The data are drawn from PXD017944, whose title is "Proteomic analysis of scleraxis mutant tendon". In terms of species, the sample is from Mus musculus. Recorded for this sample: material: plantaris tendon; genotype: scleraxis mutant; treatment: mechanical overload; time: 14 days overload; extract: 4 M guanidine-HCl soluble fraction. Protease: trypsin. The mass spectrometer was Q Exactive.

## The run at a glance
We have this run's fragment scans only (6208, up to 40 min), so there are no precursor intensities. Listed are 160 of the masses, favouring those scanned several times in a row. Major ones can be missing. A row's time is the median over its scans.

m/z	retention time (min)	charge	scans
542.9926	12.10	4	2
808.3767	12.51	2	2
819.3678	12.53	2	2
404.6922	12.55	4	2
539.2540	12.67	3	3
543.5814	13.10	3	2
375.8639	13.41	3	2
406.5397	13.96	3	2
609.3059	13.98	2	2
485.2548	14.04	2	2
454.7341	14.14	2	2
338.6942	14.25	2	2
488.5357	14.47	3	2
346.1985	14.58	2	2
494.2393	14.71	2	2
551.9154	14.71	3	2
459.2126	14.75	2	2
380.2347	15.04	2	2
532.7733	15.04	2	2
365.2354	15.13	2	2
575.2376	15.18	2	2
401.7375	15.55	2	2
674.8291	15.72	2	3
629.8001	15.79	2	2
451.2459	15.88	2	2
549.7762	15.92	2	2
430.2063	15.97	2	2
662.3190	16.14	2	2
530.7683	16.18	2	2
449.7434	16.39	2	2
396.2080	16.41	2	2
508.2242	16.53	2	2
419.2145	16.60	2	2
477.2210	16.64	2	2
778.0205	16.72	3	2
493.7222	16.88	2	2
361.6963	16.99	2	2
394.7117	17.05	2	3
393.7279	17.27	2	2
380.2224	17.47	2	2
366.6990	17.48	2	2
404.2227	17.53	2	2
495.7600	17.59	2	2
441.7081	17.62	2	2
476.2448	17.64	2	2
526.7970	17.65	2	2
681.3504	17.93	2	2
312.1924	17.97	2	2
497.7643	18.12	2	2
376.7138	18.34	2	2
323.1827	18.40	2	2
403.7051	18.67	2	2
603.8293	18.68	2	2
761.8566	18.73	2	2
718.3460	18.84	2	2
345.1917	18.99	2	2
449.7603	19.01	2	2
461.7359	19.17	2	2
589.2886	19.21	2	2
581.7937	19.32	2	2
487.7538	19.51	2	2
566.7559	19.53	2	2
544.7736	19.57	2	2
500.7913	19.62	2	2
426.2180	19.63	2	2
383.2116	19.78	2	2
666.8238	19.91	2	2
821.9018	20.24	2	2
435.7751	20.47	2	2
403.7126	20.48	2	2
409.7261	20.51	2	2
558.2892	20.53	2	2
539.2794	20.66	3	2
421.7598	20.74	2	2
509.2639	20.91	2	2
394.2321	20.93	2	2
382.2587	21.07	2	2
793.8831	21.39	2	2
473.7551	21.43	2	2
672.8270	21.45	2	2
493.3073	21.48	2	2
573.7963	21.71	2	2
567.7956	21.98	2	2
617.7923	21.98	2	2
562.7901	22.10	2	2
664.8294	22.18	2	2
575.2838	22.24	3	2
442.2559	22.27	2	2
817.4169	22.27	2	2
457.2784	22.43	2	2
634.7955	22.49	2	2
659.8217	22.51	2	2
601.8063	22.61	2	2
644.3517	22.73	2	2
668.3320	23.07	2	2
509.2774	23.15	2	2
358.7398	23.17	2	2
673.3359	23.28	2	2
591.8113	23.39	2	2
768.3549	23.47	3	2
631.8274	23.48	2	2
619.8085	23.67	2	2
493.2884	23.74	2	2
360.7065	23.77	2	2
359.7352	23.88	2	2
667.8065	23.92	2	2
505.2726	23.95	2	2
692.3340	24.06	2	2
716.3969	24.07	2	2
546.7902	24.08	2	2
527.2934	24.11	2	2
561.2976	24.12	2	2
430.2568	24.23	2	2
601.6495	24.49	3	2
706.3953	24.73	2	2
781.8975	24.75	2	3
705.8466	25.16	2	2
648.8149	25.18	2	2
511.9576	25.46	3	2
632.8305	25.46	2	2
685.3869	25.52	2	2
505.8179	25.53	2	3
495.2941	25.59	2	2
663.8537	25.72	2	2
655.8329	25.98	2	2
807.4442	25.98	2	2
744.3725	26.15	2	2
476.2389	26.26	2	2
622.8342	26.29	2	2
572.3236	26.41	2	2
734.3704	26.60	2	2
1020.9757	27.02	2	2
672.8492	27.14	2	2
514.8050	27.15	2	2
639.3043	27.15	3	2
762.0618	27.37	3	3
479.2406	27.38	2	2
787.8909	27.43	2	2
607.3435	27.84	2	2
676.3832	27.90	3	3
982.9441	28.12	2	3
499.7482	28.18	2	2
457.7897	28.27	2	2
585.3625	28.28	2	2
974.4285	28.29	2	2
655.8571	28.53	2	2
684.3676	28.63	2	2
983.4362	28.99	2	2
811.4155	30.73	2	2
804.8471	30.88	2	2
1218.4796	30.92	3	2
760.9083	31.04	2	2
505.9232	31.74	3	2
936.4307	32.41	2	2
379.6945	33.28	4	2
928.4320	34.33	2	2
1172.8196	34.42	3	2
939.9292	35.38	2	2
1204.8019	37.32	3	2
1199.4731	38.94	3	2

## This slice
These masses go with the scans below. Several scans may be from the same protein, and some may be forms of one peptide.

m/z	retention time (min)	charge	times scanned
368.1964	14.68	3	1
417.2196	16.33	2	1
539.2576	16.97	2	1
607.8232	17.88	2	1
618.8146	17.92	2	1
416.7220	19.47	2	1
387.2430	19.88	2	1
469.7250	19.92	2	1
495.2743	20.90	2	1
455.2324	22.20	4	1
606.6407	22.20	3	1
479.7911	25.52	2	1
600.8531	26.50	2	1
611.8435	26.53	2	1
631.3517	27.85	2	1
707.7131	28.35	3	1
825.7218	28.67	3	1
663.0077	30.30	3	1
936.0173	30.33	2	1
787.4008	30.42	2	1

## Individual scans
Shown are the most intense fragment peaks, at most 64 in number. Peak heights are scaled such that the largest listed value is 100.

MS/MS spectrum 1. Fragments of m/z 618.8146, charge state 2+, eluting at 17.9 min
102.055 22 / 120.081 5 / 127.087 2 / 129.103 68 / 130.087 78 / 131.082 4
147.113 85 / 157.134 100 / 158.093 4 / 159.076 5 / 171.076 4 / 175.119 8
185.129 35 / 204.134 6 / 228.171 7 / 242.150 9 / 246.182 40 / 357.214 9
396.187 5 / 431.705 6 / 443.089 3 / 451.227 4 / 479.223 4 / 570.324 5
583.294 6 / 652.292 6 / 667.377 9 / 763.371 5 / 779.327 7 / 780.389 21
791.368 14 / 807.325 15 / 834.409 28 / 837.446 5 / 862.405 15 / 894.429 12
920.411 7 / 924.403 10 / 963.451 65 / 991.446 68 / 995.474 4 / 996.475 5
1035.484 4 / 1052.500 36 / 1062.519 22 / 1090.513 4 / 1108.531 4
What it could be: no reliable match

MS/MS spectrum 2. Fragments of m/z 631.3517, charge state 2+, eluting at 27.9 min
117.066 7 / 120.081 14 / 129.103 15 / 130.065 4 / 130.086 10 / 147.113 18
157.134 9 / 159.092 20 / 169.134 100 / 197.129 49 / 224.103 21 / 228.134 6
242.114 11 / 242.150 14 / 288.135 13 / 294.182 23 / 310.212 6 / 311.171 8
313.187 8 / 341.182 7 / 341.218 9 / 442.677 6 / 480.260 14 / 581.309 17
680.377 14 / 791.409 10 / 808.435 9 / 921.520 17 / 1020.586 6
What it could be: {"GSPVIQVTWFK": "99%"}
From: Titin (Ttn, A2ASS6)
Ion assignments:
mz,ion
147.11,y1
294.18,y2
480.26,y3
581.31,y4
680.38,y5
808.44,y6
921.52,y7
1020.59,y8
242.11,b3
341.18,b4
129.10,y1-H2O
130.09,y1-NH3
791.41,y6-NH3
224.10,b3-H2O
117.07,a2
313.19,a4
169.13,internal PV-CO
197.13,internal PV
228.13,internal QV
242.15,internal IQ
288.14,internal TW
310.21,internal PVI
341.22,internal VIQ
120.08,immonium F
159.09,immonium W

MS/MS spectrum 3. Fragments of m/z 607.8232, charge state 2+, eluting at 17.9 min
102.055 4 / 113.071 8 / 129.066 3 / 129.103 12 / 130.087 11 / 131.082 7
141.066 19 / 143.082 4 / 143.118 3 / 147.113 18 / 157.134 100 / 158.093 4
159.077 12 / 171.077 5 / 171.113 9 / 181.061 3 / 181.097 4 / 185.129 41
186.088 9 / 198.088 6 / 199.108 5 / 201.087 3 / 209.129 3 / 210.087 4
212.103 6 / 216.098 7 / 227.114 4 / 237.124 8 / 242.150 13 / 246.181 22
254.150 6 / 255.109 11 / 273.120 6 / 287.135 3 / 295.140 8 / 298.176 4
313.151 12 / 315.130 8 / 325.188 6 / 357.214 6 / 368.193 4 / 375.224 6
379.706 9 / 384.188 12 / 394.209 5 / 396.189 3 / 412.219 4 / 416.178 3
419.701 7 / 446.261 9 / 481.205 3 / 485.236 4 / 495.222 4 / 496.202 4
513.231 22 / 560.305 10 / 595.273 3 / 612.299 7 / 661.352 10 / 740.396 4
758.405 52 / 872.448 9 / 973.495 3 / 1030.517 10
What it could be: {"ALGTNPTNAEVK": "99%"}
From: Myosin light chain 1/3, skeletal muscle isoform (Myl1, P05977)
Ion assignments:
mz,ion
147.11,y1
246.18,y2
375.22,y3
446.26,y4
560.31,y5
661.35,y6
758.41,y7
379.71,y7²⁺
872.45,y8
973.50,y9
1030.52,y10
185.13,b2
242.15,b3
129.10,y1-H2O
130.09,y1-NH3
357.21,y3-H2O
740.40,y7-H2O
325.19,b4-H2O
157.13,a2
131.08,internal GT-CO
141.07,internal GT-H2O
143.12,internal LG-CO
158.09,internal NA-CO
159.08,internal GT
171.11,internal LG
181.10,internal PT-H2O
186.09,internal NA
198.09,internal TN-H2O
199.11,internal PT
201.09,internal AE
212.10,internal NP
216.10,internal TN
255.11,internal GTN-H2O
273.12,internal GTN
287.14,internal TNA
295.14,internal TNP-H2O
313.15,internal TNP
315.13,internal NAE
384.19,internal PTNA
416.18,internal TNAE
513.23,internal PTNAE
612.30,internal PTNAEV
102.06,immonium E

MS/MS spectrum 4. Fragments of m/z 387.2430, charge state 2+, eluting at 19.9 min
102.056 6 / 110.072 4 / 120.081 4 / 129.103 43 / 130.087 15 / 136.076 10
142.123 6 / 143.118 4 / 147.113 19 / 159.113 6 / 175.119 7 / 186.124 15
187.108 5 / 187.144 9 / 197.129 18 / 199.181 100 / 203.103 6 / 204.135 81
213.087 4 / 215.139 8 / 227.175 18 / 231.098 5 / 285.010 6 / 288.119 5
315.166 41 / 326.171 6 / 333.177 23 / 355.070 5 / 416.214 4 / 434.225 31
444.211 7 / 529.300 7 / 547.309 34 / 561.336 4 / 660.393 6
What it could be: {"LILTEGK": "99%"}
From: Titin (Ttn, A2ASS6) (or a close relative)
Ion assignments:
mz,ion
147.11,y1
204.14,y2
333.18,y3
434.23,y4
547.31,y5
660.39,y6
227.18,b2
129.10,y1-H2O
130.09,y1-NH3
186.12,y2-H2O
187.11,y2-NH3
315.17,y3-H2O
416.21,y4-H2O
529.30,y5-H2O
199.18,a2
187.14,internal LT-CO
197.13,internal LT-H2O
203.10,internal TE-CO
213.09,internal TE-H2O
215.14,internal LT
231.10,internal TE
288.12,internal TEG
102.06,immonium E

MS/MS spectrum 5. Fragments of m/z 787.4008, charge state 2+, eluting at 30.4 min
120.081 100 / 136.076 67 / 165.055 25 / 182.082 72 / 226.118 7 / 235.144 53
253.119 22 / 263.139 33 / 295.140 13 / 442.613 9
What it could be: {"YVITATNPAGSFVAY": "60%"}
From: Titin (Ttn, A2ASS6), if the peptide is right
Ion assignments:
mz,ion
182.08,y1
253.12,y2
263.14,b2
235.14,a2
226.12,internal PAG
120.08,immonium F
136.08,immonium Y

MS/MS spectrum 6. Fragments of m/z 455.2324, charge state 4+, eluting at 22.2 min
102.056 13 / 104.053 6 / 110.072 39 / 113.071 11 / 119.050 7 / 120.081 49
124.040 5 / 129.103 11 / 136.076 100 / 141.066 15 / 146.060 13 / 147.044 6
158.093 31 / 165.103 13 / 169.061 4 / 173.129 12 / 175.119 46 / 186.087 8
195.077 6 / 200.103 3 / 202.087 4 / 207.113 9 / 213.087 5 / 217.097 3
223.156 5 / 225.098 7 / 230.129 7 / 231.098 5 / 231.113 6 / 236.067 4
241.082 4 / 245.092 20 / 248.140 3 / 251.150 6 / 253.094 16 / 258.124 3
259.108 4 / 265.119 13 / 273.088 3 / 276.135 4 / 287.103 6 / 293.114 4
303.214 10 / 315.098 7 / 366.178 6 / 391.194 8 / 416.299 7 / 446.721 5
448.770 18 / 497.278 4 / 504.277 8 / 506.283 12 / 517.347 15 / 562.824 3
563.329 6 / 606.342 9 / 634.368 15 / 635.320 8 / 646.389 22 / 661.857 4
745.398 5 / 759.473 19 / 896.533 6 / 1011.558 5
What it could be: {"NAYEESLDHLETLKR": "99%"}
From: Myosin-1 (Myh1, Q5SX40)
Ion assignments:
mz,ion
175.12,y1
303.21,y2
416.30,y3
517.35,y4
646.39,y5
759.47,y6
896.53,y7
448.77,y7²⁺
1011.56,y8
506.28,y8²⁺
562.82,y9²⁺
606.34,y10²⁺
186.09,b2
497.28,y8-H2O²⁺
661.86,y11-H2O²⁺
169.06,b2-NH3
158.09,a2
213.09,internal ET-H2O
223.16,internal HL-CO
225.10,internal DH-CO
231.10,internal ET
251.15,internal HL
253.09,internal DH
265.12,internal YE-CO
293.11,internal YE
366.18,internal LDH
102.06,immonium E
110.07,immonium H
136.08,immonium Y

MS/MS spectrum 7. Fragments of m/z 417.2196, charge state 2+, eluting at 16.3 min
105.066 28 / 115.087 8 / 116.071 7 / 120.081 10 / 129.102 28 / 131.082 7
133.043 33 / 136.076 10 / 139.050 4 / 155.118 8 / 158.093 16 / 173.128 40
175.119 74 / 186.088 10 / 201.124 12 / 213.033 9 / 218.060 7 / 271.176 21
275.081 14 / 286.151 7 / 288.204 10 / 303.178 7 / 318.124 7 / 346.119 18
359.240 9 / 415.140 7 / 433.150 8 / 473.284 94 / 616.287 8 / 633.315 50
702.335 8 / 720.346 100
What it could be: {"ISC[Carbamidomethyl]GGAIR": "99%"}
From: Titin (Ttn, A2ASS6)
Ion assignments:
mz,ion
175.12,y1
288.20,y2
359.24,y3
473.28,y5
633.32,y6
720.35,y7
201.12,b2
158.09,y1-NH3
271.18,y2-NH3
616.29,y6-NH3
702.34,y7-H2O
173.13,a2
186.09,internal GGA
218.06,internal C[Carbamidomethyl]G
275.08,internal C[Carbamidomethyl]GG
346.12,internal C[Carbamidomethyl]GGA
133.04,immonium C(cam)

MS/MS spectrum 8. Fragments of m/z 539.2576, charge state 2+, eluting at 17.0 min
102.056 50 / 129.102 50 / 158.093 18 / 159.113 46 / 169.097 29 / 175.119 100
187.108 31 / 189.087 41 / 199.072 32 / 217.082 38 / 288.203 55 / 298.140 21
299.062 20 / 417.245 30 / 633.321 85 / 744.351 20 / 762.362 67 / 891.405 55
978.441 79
What it could be: {"VSEESEELR": "99%"}
From: Titin (Ttn, A2ASS6)
Ion assignments:
mz,ion
175.12,y1
288.20,y2
417.25,y3
633.32,y5
762.36,y6
891.41,y7
978.44,y8
187.11,b2
158.09,y1-NH3
744.35,y6-H2O
169.10,b2-H2O
298.14,b3-H2O
159.11,a2
189.09,internal SE-CO
199.07,internal SE-H2O
217.08,internal SE
102.06,immonium E

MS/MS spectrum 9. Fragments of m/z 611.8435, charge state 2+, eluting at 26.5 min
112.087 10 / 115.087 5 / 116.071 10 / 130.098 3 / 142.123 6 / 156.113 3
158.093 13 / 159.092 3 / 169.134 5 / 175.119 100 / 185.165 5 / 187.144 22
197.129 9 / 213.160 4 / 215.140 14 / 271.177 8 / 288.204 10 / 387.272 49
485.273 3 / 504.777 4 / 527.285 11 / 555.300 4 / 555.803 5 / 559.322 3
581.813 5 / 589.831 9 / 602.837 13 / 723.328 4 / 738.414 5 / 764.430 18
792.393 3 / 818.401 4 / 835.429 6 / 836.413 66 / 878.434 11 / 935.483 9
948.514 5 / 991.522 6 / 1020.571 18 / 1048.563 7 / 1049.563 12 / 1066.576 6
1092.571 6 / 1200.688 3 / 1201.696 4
What it could be: {"ITLSQVGDVLR + a sodium ion in place of a proton (+21.982 Da) (site open)": "90%"}
From: Myosin light chain 1/3, skeletal muscle isoform (Myl1, P05977)
Ion assignments:
mz,ion
175.12,y1
288.20,y2
387.27,y3
504.78,y9²⁺
555.30,y10²⁺
215.14,b2
836.41,b8
935.48,b9
1048.56,b10
158.09,y1-NH3
271.18,y2-NH3
878.43,y8-NH3
991.52,y9-NH3
1092.57,y10-NH3
197.13,b2-H2O
818.40,b8-H2O
187.14,a2
1020.57,a10
602.84,precursor-H2O²⁺
185.17,internal VL-CO
213.16,internal VL
112.09,immonium R-NH3
555.80,y10²⁺ isotope

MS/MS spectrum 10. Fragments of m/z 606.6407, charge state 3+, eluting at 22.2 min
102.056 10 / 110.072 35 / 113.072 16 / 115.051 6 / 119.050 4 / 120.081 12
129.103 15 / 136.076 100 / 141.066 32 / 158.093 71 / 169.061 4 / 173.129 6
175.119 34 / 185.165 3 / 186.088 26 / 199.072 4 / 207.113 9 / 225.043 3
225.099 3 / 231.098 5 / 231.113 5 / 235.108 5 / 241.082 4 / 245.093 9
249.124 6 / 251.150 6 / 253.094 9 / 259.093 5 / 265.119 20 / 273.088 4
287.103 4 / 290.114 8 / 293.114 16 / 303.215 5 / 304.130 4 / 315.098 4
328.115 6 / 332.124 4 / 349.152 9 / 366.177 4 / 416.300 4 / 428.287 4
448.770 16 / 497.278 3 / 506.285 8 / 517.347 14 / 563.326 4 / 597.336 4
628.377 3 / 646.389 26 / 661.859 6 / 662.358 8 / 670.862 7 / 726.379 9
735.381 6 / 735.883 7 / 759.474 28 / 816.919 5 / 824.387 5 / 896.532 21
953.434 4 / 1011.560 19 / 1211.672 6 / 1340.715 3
The same neutral mass as scan 6, in a different charge state and at about the same time. The peaks in common include scan 6's y3, y4, y5, y6, y7, y7²⁺, y8 and y8²⁺.
What it could be: {"NAYEESLDHLETLKR": "99%"}
From: Myosin-1 (Myh1, Q5SX40)
Ion assignments:
mz,ion
175.12,y1
303.22,y2
416.30,y3
517.35,y4
646.39,y5
759.47,y6
896.53,y7
448.77,y7²⁺
1011.56,y8
506.29,y8²⁺
1211.67,y10
1340.72,y11
670.86,y11²⁺
735.38,y12²⁺
816.92,y13²⁺
186.09,b2
349.15,b3
628.38,y5-H2O
497.28,y8-H2O²⁺
597.34,y10-H2O²⁺
661.86,y11-H2O²⁺
726.38,y12-H2O²⁺
169.06,b2-NH3
332.12,b3-NH3
158.09,a2
207.11,internal AY-CO
225.10,internal DH-CO
231.10,internal ET
235.11,internal AY
241.08,internal EE-H2O
251.15,internal HL
253.09,internal DH
259.09,internal EE
265.12,internal YE-CO
293.11,internal YE
366.18,internal LDH
102.06,immonium E
110.07,immonium H
136.08,immonium Y
662.36,y11-H2O²⁺ isotope
735.88,y12²⁺ isotope

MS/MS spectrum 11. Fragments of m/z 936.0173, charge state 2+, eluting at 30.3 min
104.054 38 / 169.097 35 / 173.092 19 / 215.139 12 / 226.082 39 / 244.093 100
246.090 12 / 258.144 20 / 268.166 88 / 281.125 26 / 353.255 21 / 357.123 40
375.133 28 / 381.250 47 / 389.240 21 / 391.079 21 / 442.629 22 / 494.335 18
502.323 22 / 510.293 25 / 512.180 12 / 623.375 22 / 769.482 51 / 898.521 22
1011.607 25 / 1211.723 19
What it could be: {"ENMATLTVLEPAVIIEK": "99%"}
From: Titin (Ttn, A2ASS6)
Ion assignments:
mz,ion
389.24,y3
502.32,y4
769.48,y7
898.52,y8
1011.61,y9
1211.72,y11
244.09,b2
375.13,b3
258.14,y2-H2O
226.08,b2-H2O
357.12,b3-H2O
169.10,internal PA
173.09,internal AT
215.14,internal TL
246.09,internal NM
268.17,internal PAV
381.25,internal PAVI
494.34,internal PAVII
623.38,internal PAVIIE
104.05,immonium M

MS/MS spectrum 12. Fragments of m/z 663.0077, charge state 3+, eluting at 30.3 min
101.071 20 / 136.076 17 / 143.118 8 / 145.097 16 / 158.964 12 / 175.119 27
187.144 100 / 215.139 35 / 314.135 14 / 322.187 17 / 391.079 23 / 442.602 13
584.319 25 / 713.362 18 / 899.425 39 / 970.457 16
What it could be: {"TLETTISGLTAGEEYVFR": "90%"}
From: Titin (Ttn, A2ASS6)
Ion assignments:
mz,ion
175.12,y1
322.19,y2
584.32,y4
713.36,y5
899.43,y7
970.46,y8
215.14,b2
187.14,a2
136.08,immonium Y

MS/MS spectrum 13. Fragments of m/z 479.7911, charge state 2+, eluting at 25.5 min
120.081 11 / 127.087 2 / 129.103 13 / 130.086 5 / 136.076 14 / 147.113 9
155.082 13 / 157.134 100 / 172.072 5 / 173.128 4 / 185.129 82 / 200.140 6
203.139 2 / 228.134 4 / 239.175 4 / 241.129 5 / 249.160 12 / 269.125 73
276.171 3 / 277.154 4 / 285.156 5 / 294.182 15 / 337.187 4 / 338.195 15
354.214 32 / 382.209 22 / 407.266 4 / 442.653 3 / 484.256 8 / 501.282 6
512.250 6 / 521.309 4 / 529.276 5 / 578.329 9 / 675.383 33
What it could be: {"ALVPGNIFK": "99%"}
From: Titin (Ttn, A2ASS6)
Ion assignments:
mz,ion
147.11,y1
294.18,y2
407.27,y3
521.31,y4
578.33,y5
675.38,y6
338.20,y6²⁺
185.13,b2
129.10,y1-H2O
130.09,y1-NH3
276.17,y2-H2O
277.15,y2-NH3
157.13,a2
127.09,internal PG-CO
155.08,internal PG
172.07,internal GN
200.14,internal NI-CO
228.13,internal NI
269.13,internal PGN
285.16,internal GNI
382.21,internal PGNI
529.28,internal PGNIF
120.08,immonium F

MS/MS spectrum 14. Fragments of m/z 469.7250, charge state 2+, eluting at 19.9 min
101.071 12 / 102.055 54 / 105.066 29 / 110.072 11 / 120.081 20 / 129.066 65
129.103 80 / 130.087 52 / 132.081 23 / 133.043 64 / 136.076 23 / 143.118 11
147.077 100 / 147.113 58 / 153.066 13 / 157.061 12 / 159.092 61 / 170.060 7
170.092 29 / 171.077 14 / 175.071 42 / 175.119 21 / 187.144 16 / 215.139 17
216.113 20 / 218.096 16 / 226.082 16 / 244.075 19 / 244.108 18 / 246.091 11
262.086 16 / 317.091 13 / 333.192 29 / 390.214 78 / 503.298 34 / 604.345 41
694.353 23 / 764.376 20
What it could be: {"SSC[Carbamidomethyl]TIGWK": "99%"}
From: Titin (Ttn, A2ASS6)
Ion assignments:
mz,ion
147.11,y1
333.19,y2
390.21,y3
503.30,y4
604.35,y5
764.38,y6
175.07,b2
129.10,y1-H2O
130.09,y1-NH3
157.06,b2-H2O
317.09,b3-H2O
147.08,a2
187.14,internal TI-CO
215.14,internal TI
216.11,internal GW-CO
244.08,internal C[Carbamidomethyl]T-H2O
244.11,internal GW
262.09,internal C[Carbamidomethyl]T
133.04,immonium C(cam)
159.09,immonium W

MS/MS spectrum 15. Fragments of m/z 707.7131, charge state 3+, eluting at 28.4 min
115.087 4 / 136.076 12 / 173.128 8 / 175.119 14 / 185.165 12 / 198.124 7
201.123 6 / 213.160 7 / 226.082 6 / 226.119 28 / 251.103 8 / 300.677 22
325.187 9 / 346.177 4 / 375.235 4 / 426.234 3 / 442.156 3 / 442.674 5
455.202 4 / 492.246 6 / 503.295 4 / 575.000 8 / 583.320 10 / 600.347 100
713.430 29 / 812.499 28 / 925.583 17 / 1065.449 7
What it could be: {"YSIQNTDSSSLLVIPQVTR": "99%"}
From: Titin (Ttn, A2ASS6)
Ion assignments:
mz,ion
175.12,y1
375.24,y3
503.30,y4
600.35,y5
300.68,y5²⁺
713.43,y6
812.50,y7
925.58,y8
251.10,b2
492.25,b4
583.32,y5-NH3
346.18,b3-H2O
1065.45,b10-H2O
173.13,internal SI-CO
185.17,internal LV-CO
198.12,internal PQ-CO
201.12,internal SI
213.16,internal LV
226.12,internal PQ
325.19,internal PQV
426.23,internal PQVT
136.08,immonium Y

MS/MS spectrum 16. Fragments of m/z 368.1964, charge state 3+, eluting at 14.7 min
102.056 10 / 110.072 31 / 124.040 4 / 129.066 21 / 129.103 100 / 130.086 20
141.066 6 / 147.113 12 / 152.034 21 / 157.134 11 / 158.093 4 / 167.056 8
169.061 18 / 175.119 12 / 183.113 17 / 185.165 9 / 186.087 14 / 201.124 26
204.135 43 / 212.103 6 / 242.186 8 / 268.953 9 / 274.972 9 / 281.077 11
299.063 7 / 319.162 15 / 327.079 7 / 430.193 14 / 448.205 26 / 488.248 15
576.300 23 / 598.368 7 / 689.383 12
What it could be: {"GQEVIKEDGK": "99%"}
From: Titin (Ttn, A2ASS6)
Ion assignments:
mz,ion
147.11,y1
204.14,y2
319.16,y3
448.21,y4
576.30,y5
689.38,y6
186.09,b2
129.10,y1-H2O
130.09,y1-NH3
430.19,y4-H2O
169.06,b2-NH3
158.09,a2
102.06,immonium E

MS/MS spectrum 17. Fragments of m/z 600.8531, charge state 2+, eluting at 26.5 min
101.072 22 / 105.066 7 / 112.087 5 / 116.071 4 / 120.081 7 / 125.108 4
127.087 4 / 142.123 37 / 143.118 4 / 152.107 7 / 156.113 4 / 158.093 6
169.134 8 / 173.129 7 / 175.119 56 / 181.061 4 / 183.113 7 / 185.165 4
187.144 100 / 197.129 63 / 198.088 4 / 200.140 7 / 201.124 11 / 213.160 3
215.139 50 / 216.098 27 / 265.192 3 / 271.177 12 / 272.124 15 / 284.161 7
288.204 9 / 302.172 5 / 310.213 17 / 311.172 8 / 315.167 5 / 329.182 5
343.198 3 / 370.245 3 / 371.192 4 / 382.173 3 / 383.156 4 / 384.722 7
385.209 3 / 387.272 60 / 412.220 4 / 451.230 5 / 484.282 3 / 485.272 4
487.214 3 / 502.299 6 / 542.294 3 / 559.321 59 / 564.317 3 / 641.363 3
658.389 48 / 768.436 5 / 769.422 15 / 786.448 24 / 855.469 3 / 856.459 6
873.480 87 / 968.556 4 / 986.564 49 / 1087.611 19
Relative to scan 9, the neutral mass is about 21.98 Da lighter. The peaks in common include scan 9's b2, y1, y2 and y3.
What it could be: {"ITLSQVGDVLR": "99%"}
From: Myosin light chain 1/3, skeletal muscle isoform (Myl1, P05977)
Ion assignments:
mz,ion
175.12,y1
288.20,y2
387.27,y3
502.30,y4
559.32,y5
658.39,y6
786.45,y7
873.48,y8
986.56,y9
1087.61,y10
215.14,b2
158.09,y1-NH3
271.18,y2-NH3
370.25,y3-NH3
485.27,y4-NH3
542.29,y5-NH3
641.36,y6-NH3
768.44,y7-H2O
769.42,y7-NH3
384.72,y7-H2O²⁺
855.47,y8-H2O
856.46,y8-NH3
968.56,y9-H2O
197.13,b2-H2O
310.21,b3-H2O
187.14,a2
173.13,internal LS-CO
183.11,internal LS-H2O
185.17,internal VL-CO
198.09,internal SQ-H2O
201.12,internal LS
213.16,internal VL
216.10,internal SQ
272.12,internal VGD
284.16,internal TLS-H2O
302.17,internal TLS
311.17,internal LSQ-H2O
315.17,internal SQV
329.18,internal LSQ
371.19,internal VGDV
385.21,internal GDVL
101.07,immonium Q
112.09,immonium R-NH3

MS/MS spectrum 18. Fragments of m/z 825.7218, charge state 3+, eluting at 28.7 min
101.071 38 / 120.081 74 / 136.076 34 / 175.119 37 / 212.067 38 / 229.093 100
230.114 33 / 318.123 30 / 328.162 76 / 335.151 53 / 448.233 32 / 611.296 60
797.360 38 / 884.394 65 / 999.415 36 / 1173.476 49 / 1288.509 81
What it could be: {"NNVATLVFTQVDSSDSGEYIC[Carbamidomethyl]R": "99%"}
From: Titin (Ttn, A2ASS6)
Ion assignments:
mz,ion
175.12,y1
335.15,y2
448.23,y3
611.30,y4
797.36,y6
884.39,y7
999.42,y8
1173.48,y10
1288.51,y11
229.09,b2
328.16,b3
318.12,y2-NH3
212.07,b2-NH3
230.11,internal TQ
101.07,immonium Q
120.08,immonium F
136.08,immonium Y

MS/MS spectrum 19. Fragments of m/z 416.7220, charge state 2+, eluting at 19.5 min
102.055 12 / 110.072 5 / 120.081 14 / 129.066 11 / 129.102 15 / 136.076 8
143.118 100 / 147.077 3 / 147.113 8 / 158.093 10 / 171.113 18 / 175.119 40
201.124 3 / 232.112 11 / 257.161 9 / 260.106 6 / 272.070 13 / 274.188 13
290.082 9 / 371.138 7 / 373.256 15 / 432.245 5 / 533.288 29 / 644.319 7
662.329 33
What it could be: {"GLEC[Carbamidomethyl]VVR": "99%"}
From: Titin (Ttn, A2ASS6)
Ion assignments:
mz,ion
175.12,y1
274.19,y2
373.26,y3
533.29,y4
662.33,y5
171.11,b2
158.09,y1-NH3
257.16,y2-NH3
644.32,y5-H2O
143.12,a2
232.11,internal C[Carbamidomethyl]V-CO
260.11,internal C[Carbamidomethyl]V
272.07,internal EC[Carbamidomethyl]-H2O
290.08,internal EC[Carbamidomethyl]
102.06,immonium E

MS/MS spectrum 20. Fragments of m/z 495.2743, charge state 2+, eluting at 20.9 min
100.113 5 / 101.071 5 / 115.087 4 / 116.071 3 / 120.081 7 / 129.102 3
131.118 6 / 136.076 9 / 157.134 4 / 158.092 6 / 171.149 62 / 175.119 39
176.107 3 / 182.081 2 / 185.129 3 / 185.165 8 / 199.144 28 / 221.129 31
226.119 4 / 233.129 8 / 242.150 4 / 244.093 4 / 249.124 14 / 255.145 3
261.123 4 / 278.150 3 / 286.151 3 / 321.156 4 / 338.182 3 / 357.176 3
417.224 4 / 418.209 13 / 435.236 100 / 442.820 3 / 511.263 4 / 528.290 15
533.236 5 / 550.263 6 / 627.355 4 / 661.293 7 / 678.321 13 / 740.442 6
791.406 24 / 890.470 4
What it could be: {"VVIQDPYR": "99%"}
From: Titin (Ttn, A2ASS6)
Ion assignments:
mz,ion
175.12,y1
338.18,y2
435.24,y3
550.26,y4
678.32,y5
791.41,y6
890.47,y7
199.14,b2
158.09,y1-NH3
321.16,y2-NH3
417.22,y3-H2O
418.21,y3-NH3
533.24,y4-NH3
661.29,y5-NH3
171.15,a2
233.13,internal PY-CO
242.15,internal IQ
244.09,internal QD
261.12,internal PY
357.18,internal IQD
101.07,immonium Q
136.08,immonium Y

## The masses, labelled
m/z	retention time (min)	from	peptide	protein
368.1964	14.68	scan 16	GQEVIKEDGK	Ttn
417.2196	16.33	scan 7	ISC[Carbamidomethyl]GGAIR	Ttn
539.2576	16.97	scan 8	VSEESEELR	Ttn
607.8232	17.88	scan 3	ALGTNPTNAEVK	Myl1
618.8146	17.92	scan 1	unassigned	-
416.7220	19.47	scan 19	GLEC[Carbamidomethyl]VVR	Ttn
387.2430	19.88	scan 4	LILTEGK	Ttn (or a close relative)
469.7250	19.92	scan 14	SSC[Carbamidomethyl]TIGWK	Ttn
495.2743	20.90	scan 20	VVIQDPYR	Ttn
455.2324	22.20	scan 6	NAYEESLDHLETLKR	Myh1
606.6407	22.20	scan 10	NAYEESLDHLETLKR	Myh1
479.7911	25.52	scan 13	ALVPGNIFK	Ttn
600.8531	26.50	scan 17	ITLSQVGDVLR	Myl1
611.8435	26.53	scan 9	ITLSQVGDVLR, carrying a sodium ion in place of a proton (+21.982 Da) at an undetermined site	Myl1
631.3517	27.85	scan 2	GSPVIQVTWFK	Ttn
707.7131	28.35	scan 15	YSIQNTDSSSLLVIPQVTR	Ttn
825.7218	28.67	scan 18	NNVATLVFTQVDSSDSGEYIC[Carbamidomethyl]R	Ttn
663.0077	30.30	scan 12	TLETTISGLTAGEEYVFR	Ttn
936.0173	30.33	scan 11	ENMATLTVLEPAVIIEK	Ttn
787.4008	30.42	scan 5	YVITATNPAGSFVAY (uncertain)	Ttn, if the peptide is right

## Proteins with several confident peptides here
- Scans 2, 4, 7, 8, 11, 12, 13, 14, 15, 16, 18, 19 and 20: 13 peptides of Titin (Ttn, A2ASS6). These scans cover residues 1996-2004, 4651-4661, 4848-4857, 6581-6597, 8901-8922, 9032-9038, 17379-17386, 21687-21694, 22808-22814, 23100-23108, 27139-27156, 29107-29125 and 33332-33339 of its 35213 residues. 1 of the peptides could also come from a close relative. Scan 5 may belong here too.
- Scans 3, 9 and 17: 2 peptides of Myosin light chain 1/3, skeletal muscle isoform (Myl1, P05977). These scans cover residues 64-86 of its 188 residues.